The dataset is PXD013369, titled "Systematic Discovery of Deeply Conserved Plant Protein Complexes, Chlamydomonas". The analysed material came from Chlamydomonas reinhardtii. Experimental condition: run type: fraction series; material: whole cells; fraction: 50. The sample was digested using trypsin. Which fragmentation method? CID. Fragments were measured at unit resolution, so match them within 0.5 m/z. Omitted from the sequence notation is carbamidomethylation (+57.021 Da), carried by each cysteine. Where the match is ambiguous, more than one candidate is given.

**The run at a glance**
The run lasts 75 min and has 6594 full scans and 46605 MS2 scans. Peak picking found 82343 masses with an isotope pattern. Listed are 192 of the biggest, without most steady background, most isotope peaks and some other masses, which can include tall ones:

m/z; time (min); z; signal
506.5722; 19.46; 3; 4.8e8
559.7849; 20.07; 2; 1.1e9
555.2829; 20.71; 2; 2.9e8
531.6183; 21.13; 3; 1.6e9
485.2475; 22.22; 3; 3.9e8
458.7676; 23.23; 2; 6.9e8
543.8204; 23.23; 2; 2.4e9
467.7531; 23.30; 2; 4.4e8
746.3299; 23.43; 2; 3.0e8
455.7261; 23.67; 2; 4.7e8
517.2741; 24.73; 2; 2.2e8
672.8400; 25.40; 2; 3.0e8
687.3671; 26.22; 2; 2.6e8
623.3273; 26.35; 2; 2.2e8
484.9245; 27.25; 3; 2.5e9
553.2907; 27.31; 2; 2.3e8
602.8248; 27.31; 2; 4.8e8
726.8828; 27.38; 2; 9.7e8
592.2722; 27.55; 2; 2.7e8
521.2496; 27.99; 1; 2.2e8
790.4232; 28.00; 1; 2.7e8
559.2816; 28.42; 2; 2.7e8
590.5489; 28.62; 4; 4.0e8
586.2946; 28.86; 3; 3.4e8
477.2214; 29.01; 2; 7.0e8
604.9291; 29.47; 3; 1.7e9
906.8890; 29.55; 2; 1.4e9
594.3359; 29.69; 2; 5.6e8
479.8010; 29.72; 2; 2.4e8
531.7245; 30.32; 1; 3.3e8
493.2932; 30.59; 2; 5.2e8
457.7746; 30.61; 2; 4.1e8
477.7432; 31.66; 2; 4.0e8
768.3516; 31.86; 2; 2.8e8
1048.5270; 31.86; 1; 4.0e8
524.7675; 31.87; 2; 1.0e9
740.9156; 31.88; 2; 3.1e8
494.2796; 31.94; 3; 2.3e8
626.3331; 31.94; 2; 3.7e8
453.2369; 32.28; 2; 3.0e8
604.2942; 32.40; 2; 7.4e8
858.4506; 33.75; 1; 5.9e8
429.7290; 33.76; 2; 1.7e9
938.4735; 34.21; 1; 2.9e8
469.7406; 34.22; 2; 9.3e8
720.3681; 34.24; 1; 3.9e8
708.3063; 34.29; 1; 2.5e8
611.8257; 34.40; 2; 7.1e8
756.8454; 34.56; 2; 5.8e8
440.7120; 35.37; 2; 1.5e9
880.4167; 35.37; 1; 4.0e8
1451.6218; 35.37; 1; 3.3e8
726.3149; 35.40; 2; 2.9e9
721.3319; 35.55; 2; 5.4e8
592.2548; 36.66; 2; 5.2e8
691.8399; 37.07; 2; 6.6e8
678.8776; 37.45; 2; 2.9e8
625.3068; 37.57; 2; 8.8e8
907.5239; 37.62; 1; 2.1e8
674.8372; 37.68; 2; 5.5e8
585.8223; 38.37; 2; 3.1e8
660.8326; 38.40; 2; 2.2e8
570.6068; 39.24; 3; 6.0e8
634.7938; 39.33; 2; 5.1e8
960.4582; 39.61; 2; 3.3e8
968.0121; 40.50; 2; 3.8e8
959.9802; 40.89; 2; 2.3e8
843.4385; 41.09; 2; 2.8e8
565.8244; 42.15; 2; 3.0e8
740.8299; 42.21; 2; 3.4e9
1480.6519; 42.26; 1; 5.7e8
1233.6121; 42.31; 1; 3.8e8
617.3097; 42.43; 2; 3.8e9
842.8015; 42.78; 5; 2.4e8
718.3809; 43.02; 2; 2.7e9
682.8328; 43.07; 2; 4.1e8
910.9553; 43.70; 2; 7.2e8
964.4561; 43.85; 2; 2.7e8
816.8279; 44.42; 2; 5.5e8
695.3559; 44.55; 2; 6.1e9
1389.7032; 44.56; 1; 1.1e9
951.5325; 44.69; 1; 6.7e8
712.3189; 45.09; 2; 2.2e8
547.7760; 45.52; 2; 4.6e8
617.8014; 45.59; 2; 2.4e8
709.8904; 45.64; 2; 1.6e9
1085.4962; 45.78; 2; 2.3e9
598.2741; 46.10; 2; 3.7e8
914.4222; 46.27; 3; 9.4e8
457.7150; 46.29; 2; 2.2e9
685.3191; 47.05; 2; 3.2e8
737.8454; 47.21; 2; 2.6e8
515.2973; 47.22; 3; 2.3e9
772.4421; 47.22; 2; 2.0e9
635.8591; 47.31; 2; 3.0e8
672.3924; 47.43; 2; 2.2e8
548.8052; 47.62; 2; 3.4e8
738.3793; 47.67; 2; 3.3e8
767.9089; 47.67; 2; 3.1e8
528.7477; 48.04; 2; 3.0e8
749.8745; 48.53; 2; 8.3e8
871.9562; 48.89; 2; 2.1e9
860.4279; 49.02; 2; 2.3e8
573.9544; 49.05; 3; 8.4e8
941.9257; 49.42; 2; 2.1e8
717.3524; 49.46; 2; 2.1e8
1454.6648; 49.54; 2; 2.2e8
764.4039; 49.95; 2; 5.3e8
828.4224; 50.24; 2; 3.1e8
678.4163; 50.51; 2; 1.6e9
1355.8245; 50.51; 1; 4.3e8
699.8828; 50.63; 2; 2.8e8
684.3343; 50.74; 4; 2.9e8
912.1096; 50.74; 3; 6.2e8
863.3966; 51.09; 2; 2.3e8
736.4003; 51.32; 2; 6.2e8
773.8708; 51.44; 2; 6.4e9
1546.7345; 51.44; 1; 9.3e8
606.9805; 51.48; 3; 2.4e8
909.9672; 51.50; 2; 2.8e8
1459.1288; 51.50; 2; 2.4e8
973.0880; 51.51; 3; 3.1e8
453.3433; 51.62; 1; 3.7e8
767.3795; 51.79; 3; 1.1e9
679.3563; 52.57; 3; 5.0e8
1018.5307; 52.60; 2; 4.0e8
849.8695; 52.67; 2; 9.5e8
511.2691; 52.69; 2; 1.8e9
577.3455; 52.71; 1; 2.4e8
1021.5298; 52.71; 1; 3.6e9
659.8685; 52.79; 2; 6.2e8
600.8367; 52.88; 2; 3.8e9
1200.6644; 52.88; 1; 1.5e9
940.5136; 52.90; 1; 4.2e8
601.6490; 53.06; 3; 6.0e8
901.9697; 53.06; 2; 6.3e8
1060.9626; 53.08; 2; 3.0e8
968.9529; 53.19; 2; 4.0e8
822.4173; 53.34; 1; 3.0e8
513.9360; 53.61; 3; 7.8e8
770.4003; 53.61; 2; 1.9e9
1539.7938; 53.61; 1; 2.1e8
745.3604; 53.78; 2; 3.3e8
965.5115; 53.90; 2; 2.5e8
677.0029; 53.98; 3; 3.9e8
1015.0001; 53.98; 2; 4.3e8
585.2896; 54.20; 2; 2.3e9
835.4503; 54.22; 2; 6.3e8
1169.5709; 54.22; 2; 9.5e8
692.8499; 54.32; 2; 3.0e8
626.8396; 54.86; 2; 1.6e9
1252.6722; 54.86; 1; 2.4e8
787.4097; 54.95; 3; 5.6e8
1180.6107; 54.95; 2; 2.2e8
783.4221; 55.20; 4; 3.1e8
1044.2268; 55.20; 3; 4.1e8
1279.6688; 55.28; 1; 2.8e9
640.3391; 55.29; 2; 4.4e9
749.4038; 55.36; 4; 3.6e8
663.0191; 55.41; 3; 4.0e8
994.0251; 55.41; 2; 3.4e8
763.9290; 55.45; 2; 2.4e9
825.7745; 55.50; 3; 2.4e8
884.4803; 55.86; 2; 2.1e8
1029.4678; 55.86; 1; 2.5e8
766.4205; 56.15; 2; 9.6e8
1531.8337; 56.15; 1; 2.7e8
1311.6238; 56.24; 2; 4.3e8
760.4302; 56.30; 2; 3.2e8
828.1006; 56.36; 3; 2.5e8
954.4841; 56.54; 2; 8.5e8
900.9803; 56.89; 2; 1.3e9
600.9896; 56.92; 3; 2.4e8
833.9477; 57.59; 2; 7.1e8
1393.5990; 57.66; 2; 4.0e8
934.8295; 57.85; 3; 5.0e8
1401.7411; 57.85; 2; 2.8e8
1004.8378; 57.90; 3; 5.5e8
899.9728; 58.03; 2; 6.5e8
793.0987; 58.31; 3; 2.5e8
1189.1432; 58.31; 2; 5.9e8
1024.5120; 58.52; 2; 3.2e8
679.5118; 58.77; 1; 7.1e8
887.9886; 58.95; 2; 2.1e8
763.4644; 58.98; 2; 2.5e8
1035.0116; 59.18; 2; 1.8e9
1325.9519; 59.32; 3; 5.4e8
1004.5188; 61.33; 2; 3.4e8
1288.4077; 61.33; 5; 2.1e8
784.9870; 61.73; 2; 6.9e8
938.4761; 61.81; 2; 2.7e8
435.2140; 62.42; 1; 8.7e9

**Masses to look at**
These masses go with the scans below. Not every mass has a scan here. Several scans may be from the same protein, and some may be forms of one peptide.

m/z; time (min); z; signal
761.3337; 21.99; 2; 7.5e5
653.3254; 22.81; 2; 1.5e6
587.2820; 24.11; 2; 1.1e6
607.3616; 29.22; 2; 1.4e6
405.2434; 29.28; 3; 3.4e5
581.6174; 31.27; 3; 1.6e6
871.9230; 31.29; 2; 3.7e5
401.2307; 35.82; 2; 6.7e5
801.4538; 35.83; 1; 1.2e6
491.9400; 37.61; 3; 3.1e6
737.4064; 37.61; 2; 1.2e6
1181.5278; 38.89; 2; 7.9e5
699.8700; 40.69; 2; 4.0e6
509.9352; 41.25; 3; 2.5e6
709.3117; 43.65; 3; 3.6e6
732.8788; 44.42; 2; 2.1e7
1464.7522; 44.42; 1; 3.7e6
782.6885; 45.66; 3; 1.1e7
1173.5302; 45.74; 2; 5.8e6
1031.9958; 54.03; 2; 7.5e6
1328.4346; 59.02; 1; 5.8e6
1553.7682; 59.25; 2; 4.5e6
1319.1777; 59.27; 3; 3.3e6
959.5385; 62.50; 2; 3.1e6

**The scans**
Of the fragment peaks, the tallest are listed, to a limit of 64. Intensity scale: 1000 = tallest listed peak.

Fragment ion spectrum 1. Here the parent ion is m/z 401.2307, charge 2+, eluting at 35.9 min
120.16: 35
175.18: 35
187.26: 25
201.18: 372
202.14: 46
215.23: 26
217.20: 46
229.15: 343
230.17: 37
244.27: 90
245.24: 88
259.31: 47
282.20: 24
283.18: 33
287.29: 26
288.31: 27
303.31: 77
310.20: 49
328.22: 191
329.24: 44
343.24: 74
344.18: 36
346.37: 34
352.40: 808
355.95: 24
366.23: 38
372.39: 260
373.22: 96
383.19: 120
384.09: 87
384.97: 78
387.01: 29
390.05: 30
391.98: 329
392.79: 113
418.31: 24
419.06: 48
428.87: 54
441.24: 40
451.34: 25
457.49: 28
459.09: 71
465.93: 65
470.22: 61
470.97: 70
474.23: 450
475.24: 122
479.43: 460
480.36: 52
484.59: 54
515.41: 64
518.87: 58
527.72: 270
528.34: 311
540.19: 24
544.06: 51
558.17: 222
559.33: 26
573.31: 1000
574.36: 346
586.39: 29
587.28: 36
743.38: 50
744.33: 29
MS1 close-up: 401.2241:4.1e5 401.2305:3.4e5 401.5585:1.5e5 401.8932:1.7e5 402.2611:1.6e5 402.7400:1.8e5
Rank 1: DLVMVPK 99%
Protein: Serine/threonine-protein phosphatase (CHLRE_01g050850v5, A0A2K3E839)
Fragment ions: y2 244.27, y3 343.24, y4 474.23, y5 573.31, b2 229.15, b3 328.22, b5 558.17, b3-H2O 310.20, b4-H2O 441.24, b5-H2O 540.19, a2 201.18, precursor-H2O 2+ 391.98, y4 iso1 475.24, b5 iso1 559.33, y5 iso1 574.36

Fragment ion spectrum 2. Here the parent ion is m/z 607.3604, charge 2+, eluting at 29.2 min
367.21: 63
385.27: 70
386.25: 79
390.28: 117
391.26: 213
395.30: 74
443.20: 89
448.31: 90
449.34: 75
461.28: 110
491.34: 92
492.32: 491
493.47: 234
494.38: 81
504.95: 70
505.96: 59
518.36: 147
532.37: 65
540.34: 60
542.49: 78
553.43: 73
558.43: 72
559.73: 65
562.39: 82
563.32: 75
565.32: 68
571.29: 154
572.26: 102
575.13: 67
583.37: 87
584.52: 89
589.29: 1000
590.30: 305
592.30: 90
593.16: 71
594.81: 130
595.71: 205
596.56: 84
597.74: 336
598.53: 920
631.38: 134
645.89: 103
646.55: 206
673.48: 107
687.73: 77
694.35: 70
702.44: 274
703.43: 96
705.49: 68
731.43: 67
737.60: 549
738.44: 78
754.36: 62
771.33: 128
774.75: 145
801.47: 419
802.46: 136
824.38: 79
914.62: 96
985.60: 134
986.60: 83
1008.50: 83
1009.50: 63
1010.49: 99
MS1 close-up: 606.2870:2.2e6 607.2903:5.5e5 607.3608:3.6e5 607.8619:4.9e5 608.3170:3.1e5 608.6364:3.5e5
Rank 1: EVAIVALGEGKK 99%
Protein: 6-phosphogluconolactonase (CHLRE_01g034400v5, A0A2K3E6Y0)
Fragment ions: y4 461.28, y5 518.36, y6 631.38, y7 702.44, y8 801.47, y9 914.62, y10 985.60, b6 583.37, b4-H2O 395.30, b6-H2O 565.32, a4 385.27, precursor-H2O 2+ 598.53, y7 iso1 703.43, y8 iso1 802.46, y10 iso1 986.60

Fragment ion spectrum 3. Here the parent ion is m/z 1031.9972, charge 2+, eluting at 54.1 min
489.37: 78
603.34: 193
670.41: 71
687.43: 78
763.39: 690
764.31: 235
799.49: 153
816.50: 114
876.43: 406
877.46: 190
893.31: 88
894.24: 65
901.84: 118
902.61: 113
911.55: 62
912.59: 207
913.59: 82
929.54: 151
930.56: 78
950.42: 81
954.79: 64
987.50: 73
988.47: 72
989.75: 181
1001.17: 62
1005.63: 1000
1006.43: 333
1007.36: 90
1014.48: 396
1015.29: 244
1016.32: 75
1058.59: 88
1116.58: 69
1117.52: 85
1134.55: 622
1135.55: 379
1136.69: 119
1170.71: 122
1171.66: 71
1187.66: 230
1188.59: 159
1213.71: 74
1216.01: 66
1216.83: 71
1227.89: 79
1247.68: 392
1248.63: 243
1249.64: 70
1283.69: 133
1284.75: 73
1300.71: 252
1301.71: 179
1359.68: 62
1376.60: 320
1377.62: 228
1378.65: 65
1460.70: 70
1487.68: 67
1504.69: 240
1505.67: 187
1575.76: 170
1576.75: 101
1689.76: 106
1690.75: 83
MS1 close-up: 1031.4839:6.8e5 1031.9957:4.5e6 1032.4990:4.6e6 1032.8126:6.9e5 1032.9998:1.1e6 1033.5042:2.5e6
Rank 1: FLLNAQEIEELCNNAER 99%
Protein: Serine/threonine-protein phosphatase (CHLRE_01g050850v5, A0A2K3E839)
Fragment ions: y4 489.37, y5 603.34, y6 763.39, y7 876.43, y8 1005.63, y9 1134.55, y10 1247.68, y11 1376.60, y12 1504.69, y13 1575.76, y14 1689.76, b6 687.43, b7 816.50, b8 929.54, b9 1058.59, b10 1187.66, b11 1300.71, b12 1460.70, y8-H2O 987.50, y9-H2O 1116.58, y9-NH3 1117.52, y11-NH3 1359.68, y12-NH3 1487.68, b6-NH3 670.41, b7-NH3 799.49, b8-H2O 911.55, b8-NH3 912.59, b10-NH3 1170.71, b11-NH3 1283.69, y6 iso1 764.31, y7 iso1 877.46, b8-NH3 iso1 913.59, b8 iso1 930.56, y9 iso1 1135.55, b10-NH3 iso1 1171.66, b10 iso1 1188.59, y10 iso1 1248.63, b11-NH3 iso1 1284.75, b11 iso1 1301.71, y11 iso1 1377.62, y12 iso1 1505.67, y13 iso1 1576.75, y14 iso1 1690.75

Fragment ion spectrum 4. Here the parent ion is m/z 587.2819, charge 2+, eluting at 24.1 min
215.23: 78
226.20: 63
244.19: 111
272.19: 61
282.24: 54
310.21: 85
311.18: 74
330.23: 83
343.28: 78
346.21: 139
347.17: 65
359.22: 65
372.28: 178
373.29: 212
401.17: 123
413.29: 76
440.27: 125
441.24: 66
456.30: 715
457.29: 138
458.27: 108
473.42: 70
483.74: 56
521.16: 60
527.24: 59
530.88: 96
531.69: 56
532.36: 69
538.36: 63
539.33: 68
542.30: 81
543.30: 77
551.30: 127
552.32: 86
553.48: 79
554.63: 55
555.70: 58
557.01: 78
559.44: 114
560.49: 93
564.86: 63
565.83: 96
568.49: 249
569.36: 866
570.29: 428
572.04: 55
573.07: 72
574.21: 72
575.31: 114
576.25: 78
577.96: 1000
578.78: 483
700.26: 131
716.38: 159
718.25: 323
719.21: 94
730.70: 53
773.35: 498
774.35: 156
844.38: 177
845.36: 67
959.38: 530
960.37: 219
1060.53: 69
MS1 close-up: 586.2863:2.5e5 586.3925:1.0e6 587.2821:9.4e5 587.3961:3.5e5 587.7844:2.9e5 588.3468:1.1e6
Rank 1: ITDAGEMPSPR 99%
Protein: Serine/threonine-protein phosphatase (CHLRE_01g050850v5, A0A2K3E839)
Fragment ions: y2 272.19, y3 359.22, y4 456.30, y6 716.38, y7 773.35, y8 844.38, y9 959.38, y10 1060.53, y10 2+ 530.88, b2 215.23, b3 330.23, b4 401.17, b7 718.25, b5-H2O 440.27, b7-H2O 700.26, a4 373.29, precursor-H2O 2+ 577.96, y4 iso1 457.29, b7 iso1 719.21, y7 iso1 774.35, y8 iso1 845.36, y9 iso1 960.37

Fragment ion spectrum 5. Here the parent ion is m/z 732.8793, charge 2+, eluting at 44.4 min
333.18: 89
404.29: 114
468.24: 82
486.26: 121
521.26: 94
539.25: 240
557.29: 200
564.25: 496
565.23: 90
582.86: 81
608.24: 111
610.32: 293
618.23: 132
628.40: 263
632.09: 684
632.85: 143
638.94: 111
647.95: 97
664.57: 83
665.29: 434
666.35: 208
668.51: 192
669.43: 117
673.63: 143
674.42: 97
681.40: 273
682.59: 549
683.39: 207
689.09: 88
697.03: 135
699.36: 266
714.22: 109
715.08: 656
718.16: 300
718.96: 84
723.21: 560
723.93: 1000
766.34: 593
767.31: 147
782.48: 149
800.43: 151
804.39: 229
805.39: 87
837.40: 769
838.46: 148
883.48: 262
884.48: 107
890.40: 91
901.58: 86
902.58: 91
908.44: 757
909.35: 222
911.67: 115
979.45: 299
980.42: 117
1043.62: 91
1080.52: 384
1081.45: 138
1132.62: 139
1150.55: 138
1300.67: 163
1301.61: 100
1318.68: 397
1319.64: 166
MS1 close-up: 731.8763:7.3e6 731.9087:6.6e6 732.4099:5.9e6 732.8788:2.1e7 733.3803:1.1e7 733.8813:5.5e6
Rank 1: GITITAAATTCAWK 99%
Protein: Elongation factor G, chloroplastic (CHLRE_02g076250v5, A0A2K3E076)
Fragment ions: y2 333.18, y3 404.29, y4 564.25, y5 665.29, y6 766.34, y7 837.40, y8 908.44, y9 979.45, y10 1080.52, y12 2+ 647.95, b5 486.26, b6 557.29, b7 628.40, b8 699.36, b9 800.43, b10 901.58, b12 1132.62, b13 1318.68, y8-H2O 890.40, b5-H2O 468.24, b6-H2O 539.25, b7-H2O 610.32, b8-H2O 681.40, b9-H2O 782.48, b10-H2O 883.48, b13-H2O 1300.67, precursor-H2O 2+ 723.93, y4 iso1 565.23, y5 iso1 666.35, y6 iso1 767.31, y7 iso1 838.46, b10-H2O iso1 884.48, y8 iso1 909.35, y9 iso1 980.42, y10 iso1 1081.45, b13-H2O iso1 1301.61, b13 iso1 1319.64

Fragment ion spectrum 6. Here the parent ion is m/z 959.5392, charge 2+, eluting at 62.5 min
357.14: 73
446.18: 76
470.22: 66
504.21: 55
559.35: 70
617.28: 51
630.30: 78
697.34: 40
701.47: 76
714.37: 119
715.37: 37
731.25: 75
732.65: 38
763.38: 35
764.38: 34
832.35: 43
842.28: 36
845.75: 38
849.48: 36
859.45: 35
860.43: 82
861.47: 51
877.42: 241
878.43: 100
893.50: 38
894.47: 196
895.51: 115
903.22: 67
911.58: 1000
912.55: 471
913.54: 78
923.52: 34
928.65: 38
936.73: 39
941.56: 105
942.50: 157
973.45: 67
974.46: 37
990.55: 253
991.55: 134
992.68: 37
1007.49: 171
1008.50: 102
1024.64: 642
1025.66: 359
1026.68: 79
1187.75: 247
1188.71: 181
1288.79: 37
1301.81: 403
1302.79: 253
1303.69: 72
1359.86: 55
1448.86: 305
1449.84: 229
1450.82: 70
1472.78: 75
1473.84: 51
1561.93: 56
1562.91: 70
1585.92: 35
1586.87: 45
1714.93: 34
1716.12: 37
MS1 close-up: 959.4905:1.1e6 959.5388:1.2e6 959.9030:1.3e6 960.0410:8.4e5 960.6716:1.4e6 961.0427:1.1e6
Rank 1: INELFNYLPLAAIIEGK 99%
Protein: Serine/threonine-protein phosphatase (CHLRE_01g050850v5, A0A2K3E839)
Fragment ions: y4 446.18, y5 559.35, y6 630.30, y7 701.47, y9 911.58, y10 1024.64, y11 1187.75, y12 1301.81, y13 1448.86, y14 1561.93, y16 2+ 903.22, b3 357.14, b4 470.22, b5 617.28, b6 731.25, b7 894.47, b8 1007.49, b11 1288.79, b12 1359.86, b13 1472.78, b14 1585.92, b15 1714.93, y9-H2O 893.50, b6-NH3 714.37, b7-NH3 877.42, b8-NH3 990.55, b6-NH3 iso1 715.37, b7-NH3 iso1 878.43, b7 iso1 895.51, y9 iso1 912.55, b8-NH3 iso1 991.55, b8 iso1 1008.50, y10 iso1 1025.66, y11 iso1 1188.71, y12 iso1 1302.79, y13 iso1 1449.84, b13 iso1 1473.84, b15 iso1 1716.12

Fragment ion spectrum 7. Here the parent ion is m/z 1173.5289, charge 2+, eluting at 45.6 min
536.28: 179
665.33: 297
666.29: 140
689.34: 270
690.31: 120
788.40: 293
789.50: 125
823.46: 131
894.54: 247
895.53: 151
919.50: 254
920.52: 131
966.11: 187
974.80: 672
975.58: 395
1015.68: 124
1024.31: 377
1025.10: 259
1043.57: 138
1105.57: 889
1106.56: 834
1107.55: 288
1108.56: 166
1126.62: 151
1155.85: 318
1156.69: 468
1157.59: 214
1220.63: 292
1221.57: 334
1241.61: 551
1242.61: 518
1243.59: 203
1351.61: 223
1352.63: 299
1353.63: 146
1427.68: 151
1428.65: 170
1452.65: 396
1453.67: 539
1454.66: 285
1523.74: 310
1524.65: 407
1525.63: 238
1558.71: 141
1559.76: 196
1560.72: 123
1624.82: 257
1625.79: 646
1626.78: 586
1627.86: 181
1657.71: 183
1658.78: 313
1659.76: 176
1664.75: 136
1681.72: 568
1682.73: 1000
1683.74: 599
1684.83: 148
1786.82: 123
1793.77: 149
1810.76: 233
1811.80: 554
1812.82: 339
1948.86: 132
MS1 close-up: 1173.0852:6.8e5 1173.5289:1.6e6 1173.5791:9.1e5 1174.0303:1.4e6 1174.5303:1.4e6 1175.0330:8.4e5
Rank 1: IGEVHEGTATMDWMVQEQER 99%
Protein: Elongation factor G, chloroplastic (CHLRE_02g076250v5, A0A2K3E076)
Fragment ions: y5 689.34, y6 788.40, y7 919.50, y8 1105.57, y9 1220.63, y10 1351.61, y11 1452.65, y12 1523.74, y13 1624.82, y14 1681.72, y15 1810.76, y16 2+ 974.80, y17 2+ 1024.31, b5 536.28, b6 665.33, b8 823.46, b9 894.54, b11 1126.62, b12 1241.61, b13 1427.68, b14 1558.71, b15 1657.71, y14-NH3 1664.75, y15-NH3 1793.77, b6 iso1 666.29, y5 iso1 690.31, y6 iso1 789.50, b9 iso1 895.53, y7 iso1 920.52, b12 iso1 1242.61

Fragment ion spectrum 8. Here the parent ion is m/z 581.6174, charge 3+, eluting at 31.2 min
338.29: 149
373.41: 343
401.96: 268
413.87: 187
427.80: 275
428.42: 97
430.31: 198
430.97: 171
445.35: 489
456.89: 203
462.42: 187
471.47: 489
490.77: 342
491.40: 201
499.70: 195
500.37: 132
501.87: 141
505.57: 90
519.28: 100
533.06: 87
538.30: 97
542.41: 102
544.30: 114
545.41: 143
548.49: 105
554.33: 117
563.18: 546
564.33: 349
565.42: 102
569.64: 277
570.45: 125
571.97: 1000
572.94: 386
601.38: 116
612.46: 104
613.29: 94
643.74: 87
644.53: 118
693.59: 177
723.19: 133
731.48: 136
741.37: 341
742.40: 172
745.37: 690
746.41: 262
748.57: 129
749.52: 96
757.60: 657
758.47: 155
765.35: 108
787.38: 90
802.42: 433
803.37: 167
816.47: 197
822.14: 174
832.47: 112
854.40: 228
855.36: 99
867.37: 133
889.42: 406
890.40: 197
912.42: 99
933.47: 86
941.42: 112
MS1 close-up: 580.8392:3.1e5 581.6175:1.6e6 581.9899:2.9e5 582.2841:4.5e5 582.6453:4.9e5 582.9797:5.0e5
Rank 1: CGHTLTAISGPEGDLSK 99%
Protein: Serine/threonine-protein phosphatase (CHLRE_01g050850v5, A0A2K3E839)
Fragment ions: y5 519.28, y7 745.37, y7 2+ 373.41, y8 802.42, y8 2+ 401.96, y9 889.42, y9 2+ 445.35, y10 2+ 501.87, y13 2+ 644.53, b7 741.37, b8 854.40, b8 2+ 427.80, b9 941.42, b9 2+ 471.47, b10 2+ 499.70, b11 2+ 548.49, b10-H2O 2+ 490.77, b7 iso1 742.40, y7 iso1 746.41, y8 iso1 803.37, b8 iso1 855.36, y9 iso1 890.40

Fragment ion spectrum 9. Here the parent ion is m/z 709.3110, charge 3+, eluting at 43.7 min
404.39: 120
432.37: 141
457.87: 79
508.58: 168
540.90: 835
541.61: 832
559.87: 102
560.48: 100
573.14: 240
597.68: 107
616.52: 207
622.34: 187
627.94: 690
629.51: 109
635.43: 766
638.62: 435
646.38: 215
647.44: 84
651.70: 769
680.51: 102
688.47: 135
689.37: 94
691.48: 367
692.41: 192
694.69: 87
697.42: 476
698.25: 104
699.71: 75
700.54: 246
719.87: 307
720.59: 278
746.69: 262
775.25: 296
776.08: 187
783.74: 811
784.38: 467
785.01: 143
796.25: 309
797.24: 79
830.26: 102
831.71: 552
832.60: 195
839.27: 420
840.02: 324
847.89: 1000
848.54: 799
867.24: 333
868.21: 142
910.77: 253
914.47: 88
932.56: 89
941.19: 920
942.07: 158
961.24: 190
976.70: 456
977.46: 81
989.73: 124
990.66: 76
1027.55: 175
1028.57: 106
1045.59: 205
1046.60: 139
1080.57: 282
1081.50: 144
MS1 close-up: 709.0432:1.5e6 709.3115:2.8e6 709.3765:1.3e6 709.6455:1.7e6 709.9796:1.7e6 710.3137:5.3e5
Rank 1: SSAWQQYMETMHGNAAASR 99%
Protein: Serine/threonine-protein phosphatase (CHLRE_01g050850v5, A0A2K3E839)
Fragment ions: y4 404.39, y7 646.38, y9 914.47, y9 2+ 457.87, y10 2+ 508.58, y11 2+ 573.14, y12 2+ 638.62, y13 2+ 719.87, y14 2+ 783.74, y15 2+ 847.89, y16 2+ 941.19, y16 3+ 627.94, y18 3+ 680.51, b4 432.37, b6 688.47, y17 2+ or b18 2+ 976.70, y7 iso1 647.44

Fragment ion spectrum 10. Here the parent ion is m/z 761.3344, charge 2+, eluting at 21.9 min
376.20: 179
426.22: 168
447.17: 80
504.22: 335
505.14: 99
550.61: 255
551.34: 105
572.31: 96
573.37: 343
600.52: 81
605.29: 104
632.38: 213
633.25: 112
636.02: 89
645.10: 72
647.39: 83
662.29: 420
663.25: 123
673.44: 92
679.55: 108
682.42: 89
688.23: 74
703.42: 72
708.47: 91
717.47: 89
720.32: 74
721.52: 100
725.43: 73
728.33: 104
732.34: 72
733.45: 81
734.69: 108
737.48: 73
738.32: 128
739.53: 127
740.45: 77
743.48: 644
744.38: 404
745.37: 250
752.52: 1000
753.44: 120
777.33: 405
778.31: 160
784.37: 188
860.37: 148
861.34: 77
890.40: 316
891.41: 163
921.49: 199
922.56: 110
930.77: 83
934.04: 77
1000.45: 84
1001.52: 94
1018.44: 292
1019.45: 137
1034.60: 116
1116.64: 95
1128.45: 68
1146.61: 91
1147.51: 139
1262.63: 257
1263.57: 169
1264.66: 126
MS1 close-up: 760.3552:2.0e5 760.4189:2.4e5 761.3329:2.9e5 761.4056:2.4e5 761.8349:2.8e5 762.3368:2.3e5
Rank 1: CVDEQLDGTGAGGSR 99%
Protein: Serine/threonine-protein phosphatase (CHLRE_01g050850v5, A0A2K3E839)
Fragment ions: y4 376.20, y5 447.17, y7 605.29, y8 662.29, y9 777.33, y10 890.40, y12 1147.51, y13 1262.63, b6 745.37, b7 860.37, b11 1146.61, y11-NH3 1001.52, b6-NH3 728.33, b11-H2O 1128.45, y6 or b4 504.22, b9-H2O or y11-H2O 1000.45, b9 or y11 1018.44, precursor-H2O 2+ 752.52, y8 iso1 663.25, y9 iso1 778.31, b7 iso1 861.34, y10 iso1 891.41, y13 iso1 1263.57

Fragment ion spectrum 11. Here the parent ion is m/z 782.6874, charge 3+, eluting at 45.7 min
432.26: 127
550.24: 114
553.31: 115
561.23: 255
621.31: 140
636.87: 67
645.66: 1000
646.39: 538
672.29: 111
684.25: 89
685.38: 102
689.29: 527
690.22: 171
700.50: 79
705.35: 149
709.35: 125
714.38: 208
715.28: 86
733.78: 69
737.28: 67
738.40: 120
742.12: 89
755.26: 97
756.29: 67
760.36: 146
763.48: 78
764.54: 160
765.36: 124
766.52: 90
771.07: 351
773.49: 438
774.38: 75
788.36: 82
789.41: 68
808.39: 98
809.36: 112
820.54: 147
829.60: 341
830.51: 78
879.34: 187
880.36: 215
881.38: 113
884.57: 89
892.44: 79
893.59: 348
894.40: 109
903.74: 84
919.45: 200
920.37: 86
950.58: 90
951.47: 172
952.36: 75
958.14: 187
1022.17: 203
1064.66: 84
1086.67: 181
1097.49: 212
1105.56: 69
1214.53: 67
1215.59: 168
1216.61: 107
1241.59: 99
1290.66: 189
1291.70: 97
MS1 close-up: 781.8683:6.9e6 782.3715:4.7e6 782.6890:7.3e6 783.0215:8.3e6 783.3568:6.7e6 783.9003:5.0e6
The same neutral mass as scan 7, in a different charge state and at about the same time. Recurring here: that scan's b12, y5, y6, y7 and y8.
Rank 1: IGEVHEGTATMDWMVQEQER 90%
Protein: Elongation factor G, chloroplastic (CHLRE_02g076250v5, A0A2K3E076)
Fragment ions: y3 432.26, y4 561.23, y5 689.29, y6 788.36, y7 919.45, y8 1105.56, y8 2+ 553.31, b12 1241.59, b12 2+ 621.31, b13 2+ 714.38, b15 2+ 829.60, b16 2+ 893.59, b17 2+ 958.14, b18 2+ 1022.17, b19 2+ 1086.67, y5-NH3 672.29, b14-H2O 2+ 771.07, b15-H2O 2+ 820.54, b16-H2O 2+ 884.57, y5 iso1 690.22, y7 iso1 920.37

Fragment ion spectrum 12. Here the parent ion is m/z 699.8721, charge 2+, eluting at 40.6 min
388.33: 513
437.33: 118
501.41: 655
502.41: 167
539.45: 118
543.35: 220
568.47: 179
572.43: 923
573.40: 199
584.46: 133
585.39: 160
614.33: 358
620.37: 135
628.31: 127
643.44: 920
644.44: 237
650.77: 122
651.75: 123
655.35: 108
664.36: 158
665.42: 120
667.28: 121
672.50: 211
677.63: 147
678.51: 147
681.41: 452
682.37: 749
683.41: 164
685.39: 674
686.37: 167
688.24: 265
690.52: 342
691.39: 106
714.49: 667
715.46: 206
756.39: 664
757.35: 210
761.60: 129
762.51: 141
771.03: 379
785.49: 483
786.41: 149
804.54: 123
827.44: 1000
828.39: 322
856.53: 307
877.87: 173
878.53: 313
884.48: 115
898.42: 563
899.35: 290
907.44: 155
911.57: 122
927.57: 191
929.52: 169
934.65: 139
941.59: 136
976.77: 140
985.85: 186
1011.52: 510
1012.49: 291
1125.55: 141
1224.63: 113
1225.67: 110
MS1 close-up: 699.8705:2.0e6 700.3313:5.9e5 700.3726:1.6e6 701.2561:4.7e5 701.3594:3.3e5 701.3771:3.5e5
Rank 1: AAAEEAAAAAALNVR 99%
Protein: Serine/threonine-protein phosphatase (CHLRE_01g050850v5, A0A2K3E839)
Fragment ions: y3 388.33, y4 501.41, y5 572.43, y6 643.44, y7 714.49, y8 785.49, y9 856.53, y10 927.57, y14 2+ 664.36, b6 543.35, b7 614.33, b8 685.39, b9 756.39, b10 827.44, b11 898.42, b12 1011.52, b13 1125.55, b14 1224.63, b8-H2O 667.28, y4 iso1 502.41, y5 iso1 573.40, y6 iso1 644.44, b8 iso1 686.37, y7 iso1 715.46, b9 iso1 757.35, y8 iso1 786.41, b10 iso1 828.39, b11 iso1 899.35, b12 iso1 1012.49, b14 iso1 1225.67

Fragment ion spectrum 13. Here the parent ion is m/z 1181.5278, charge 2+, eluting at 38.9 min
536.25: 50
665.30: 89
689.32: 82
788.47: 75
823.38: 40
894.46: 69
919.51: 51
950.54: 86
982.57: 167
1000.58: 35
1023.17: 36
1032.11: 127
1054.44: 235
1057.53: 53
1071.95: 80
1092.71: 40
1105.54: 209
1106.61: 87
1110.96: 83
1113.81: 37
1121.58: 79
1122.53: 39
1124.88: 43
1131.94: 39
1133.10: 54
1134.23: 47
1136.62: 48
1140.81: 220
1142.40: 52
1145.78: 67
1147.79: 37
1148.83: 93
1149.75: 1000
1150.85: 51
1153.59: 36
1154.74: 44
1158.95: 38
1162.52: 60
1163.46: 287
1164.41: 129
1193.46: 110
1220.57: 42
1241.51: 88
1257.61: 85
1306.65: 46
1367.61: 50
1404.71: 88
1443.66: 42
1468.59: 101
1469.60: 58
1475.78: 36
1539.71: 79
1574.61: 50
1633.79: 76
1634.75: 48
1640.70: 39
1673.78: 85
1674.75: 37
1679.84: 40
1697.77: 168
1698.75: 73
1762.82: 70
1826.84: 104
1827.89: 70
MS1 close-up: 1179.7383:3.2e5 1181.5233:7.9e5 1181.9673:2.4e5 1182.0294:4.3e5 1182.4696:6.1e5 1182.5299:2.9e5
Against scan 7, the neutral mass is about 16.00 Da heavier. Shared peaks include that scan's b6, b8, b9, y5, y6, y7, y8 and y9. Moved by the same mass: scan 7's b12 to 1257.61, b13 to 1443.66, b14 to 1574.61, b15 to 1673.78, y10 to 1367.61.
Rank 1: IGEVHEGTATM[+15.9949]DWMVQEQER 99%
Protein: Elongation factor G, chloroplastic (CHLRE_02g076250v5, A0A2K3E076)
Fragment ions: y5 689.32, y6 788.47, y7 919.51, y8 1105.54, y9 1220.57, y10 1367.61, y11 1468.59, y12 1539.71, y13 1640.70, y14 1697.77, y15 1826.84, y16 2+ 982.57, y17 2+ 1032.11, b5 536.25, b6 665.30, b8 823.38, b9 894.46, b12 1257.61, b13 1443.66, b14 1574.61, b15 1673.78, y14-H2O 1679.84, y8 iso1 1106.61, y11 iso1 1469.60, b15 iso1 1674.75, y14 iso1 1698.75, y15 iso1 1827.89

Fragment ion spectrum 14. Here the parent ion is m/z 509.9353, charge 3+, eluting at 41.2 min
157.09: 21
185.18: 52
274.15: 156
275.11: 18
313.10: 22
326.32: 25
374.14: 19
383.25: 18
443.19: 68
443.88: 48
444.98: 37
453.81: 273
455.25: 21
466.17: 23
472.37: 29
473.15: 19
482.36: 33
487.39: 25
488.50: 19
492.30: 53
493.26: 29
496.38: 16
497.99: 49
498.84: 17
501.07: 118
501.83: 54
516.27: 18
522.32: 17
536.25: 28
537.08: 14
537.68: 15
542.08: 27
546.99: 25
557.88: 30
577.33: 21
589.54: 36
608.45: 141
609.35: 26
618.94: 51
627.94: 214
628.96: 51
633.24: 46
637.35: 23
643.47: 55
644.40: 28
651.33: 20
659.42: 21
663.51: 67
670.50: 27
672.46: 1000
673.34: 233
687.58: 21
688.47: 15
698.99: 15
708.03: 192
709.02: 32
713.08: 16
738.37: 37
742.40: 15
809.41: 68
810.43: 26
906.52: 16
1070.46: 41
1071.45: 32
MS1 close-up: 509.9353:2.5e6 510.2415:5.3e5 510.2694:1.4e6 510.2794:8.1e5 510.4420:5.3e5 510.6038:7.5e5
Rank 1: LAGATNDVHIFDVR 98%
Protein: Serine/threonine-protein phosphatase (CHLRE_01g050850v5, A0A2K3E839)
Fragment ions: y2 274.15, y4 536.25, y8 2+ 501.07, y9 2+ 557.88, y10 2+ 608.45, y12 2+ 672.46, y13 2+ 708.03, b2 185.18, b7 643.47, b8 742.40, b12 2+ 627.94, b7 iso1 644.40

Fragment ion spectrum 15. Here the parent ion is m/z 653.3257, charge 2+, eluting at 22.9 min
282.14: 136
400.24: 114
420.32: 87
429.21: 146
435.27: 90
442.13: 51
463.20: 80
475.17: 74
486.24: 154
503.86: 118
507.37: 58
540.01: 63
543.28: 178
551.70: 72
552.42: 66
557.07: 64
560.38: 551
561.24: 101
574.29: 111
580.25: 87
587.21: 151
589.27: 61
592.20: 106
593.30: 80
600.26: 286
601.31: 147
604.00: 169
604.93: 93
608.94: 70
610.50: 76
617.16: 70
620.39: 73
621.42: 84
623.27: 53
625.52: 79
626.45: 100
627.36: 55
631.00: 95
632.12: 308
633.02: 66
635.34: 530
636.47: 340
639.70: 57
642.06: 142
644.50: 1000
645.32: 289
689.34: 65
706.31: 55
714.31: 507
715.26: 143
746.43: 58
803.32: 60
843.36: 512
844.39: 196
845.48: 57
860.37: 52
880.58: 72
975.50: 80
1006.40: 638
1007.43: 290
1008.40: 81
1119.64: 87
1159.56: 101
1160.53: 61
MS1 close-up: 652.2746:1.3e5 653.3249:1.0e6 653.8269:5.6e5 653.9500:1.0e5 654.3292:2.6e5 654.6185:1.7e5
Rank 1: VSIYENGGGPGGAK 99%
Protein: Serine/threonine-protein phosphatase (CHLRE_01g050850v5, A0A2K3E839)
Fragment ions: y5 429.21, y6 486.24, y7 543.28, y8 600.26, y9 714.31, y10 843.36, y11 1006.40, y11 2+ 503.86, y12 1119.64, y12 2+ 560.38, y13 2+ 604.00, b4 463.20, b5 592.20, b6 706.31, b13 1159.56, b3-H2O 282.14, b5-H2O 574.29, b6-NH3 689.34, b7-NH3 746.43, b8-NH3 803.32, b9-NH3 860.37, a4 435.27, precursor-H2O 2+ 644.50, y8 iso1 601.31, y9 iso1 715.26, y10 iso1 844.39, y11 iso1 1007.43, b13 iso1 1160.53

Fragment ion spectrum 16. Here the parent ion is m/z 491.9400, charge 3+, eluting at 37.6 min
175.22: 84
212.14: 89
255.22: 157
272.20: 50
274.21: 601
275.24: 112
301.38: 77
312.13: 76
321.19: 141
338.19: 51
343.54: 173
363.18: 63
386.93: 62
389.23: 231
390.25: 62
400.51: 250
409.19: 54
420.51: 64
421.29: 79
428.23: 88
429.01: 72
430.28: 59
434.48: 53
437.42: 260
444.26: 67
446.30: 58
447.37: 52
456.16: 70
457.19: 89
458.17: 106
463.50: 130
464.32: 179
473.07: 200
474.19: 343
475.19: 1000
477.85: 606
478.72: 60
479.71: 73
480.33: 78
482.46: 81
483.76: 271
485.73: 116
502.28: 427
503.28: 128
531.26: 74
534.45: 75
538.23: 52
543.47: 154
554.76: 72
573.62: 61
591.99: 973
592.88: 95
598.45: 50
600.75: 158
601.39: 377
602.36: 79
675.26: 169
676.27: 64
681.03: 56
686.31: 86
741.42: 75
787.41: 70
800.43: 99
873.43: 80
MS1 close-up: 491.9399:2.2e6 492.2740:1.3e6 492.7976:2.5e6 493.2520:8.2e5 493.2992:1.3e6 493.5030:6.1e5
Rank 1: IFREEPTVLDVR 99%
Protein: Serine/threonine-protein phosphatase (CHLRE_01g050850v5, A0A2K3E839)
Fragment ions: y1 175.22, y2 274.21, y3 389.23, y4 502.28, y5 601.39, y7 2+ 400.51, y11 2+ 681.03, b5 675.26, b5 2+ 338.19, b6 2+ 386.93, b7 873.43, b7 2+ 437.42, b9 2+ 543.47, b10 2+ 600.75, b7-H2O 2+ 428.23, b8-H2O 2+ 477.85, b10-H2O 2+ 591.99, y3 iso1 390.25, y4 iso1 503.28, y5 iso1 602.36, b5 iso1 676.27

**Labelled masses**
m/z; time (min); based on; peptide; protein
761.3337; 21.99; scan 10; CVDEQLDGTGAGGSR; Serine/threonine-protein phosphatase (A0A2K3E839)
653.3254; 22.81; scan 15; VSIYENGGGPGGAK; Serine/threonine-protein phosphatase (A0A2K3E839)
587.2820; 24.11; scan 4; ITDAGEMPSPR; Serine/threonine-protein phosphatase (A0A2K3E839)
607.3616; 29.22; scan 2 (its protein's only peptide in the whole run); EVAIVALGEGKK; 6-phosphogluconolactonase (A0A2K3E6Y0) (rests on one peptide)
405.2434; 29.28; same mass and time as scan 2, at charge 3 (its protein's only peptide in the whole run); EVAIVALGEGKK; 6-phosphogluconolactonase (A0A2K3E6Y0) (rests on one peptide)
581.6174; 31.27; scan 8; CGHTLTAISGPEGDLSK; Serine/threonine-protein phosphatase (A0A2K3E839)
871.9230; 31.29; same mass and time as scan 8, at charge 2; CGHTLTAISGPEGDLSK; Serine/threonine-protein phosphatase (A0A2K3E839)
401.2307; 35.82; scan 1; DLVMVPK; Serine/threonine-protein phosphatase (A0A2K3E839)
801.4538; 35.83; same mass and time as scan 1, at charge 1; DLVMVPK; Serine/threonine-protein phosphatase (A0A2K3E839)
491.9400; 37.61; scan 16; IFREEPTVLDVR; Serine/threonine-protein phosphatase (A0A2K3E839)
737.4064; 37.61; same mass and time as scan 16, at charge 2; IFREEPTVLDVR; Serine/threonine-protein phosphatase (A0A2K3E839)
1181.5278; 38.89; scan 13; IGEVHEGTATM[+15.9949]DWMVQEQER; Elongation factor G, chloroplastic (A0A2K3E076)
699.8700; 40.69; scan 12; AAAEEAAAAAALNVR; Serine/threonine-protein phosphatase (A0A2K3E839)
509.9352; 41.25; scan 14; LAGATNDVHIFDVR; Serine/threonine-protein phosphatase (A0A2K3E839)
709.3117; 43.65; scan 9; SSAWQQYMETMHGNAAASR; Serine/threonine-protein phosphatase (A0A2K3E839)
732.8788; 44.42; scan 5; GITITAAATTCAWK; Elongation factor G, chloroplastic (A0A2K3E076)
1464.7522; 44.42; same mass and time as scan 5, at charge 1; GITITAAATTCAWK; Elongation factor G, chloroplastic (A0A2K3E076)
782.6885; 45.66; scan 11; IGEVHEGTATMDWMVQEQER; Elongation factor G, chloroplastic (A0A2K3E076)
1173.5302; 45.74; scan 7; IGEVHEGTATMDWMVQEQER; Elongation factor G, chloroplastic (A0A2K3E076)
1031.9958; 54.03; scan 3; FLLNAQEIEELCNNAER; Serine/threonine-protein phosphatase (A0A2K3E839)
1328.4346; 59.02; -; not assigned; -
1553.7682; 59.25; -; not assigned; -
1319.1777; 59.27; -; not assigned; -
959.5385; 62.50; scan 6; INELFNYLPLAAIIEGK; Serine/threonine-protein phosphatase (A0A2K3E839)

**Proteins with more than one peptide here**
- Scans 1, 3, 4, 6, 8, 9, 10, 12, 14, 15 and 16: 11 peptides of Serine/threonine-protein phosphatase (CHLRE_01g050850v5, A0A2K3E839). These scans cover residues 27-43, 78-91, 205-215, 369-387, 392-406, 416-430, 496-509, 551-579, 685-701 and 825-831 of its 890 residues.
- Scans 5, 7, 11 and 13: 2 peptides of Elongation factor G, chloroplastic (CHLRE_02g076250v5, A0A2K3E076). These scans cover residues 118-151 of its 776 residues.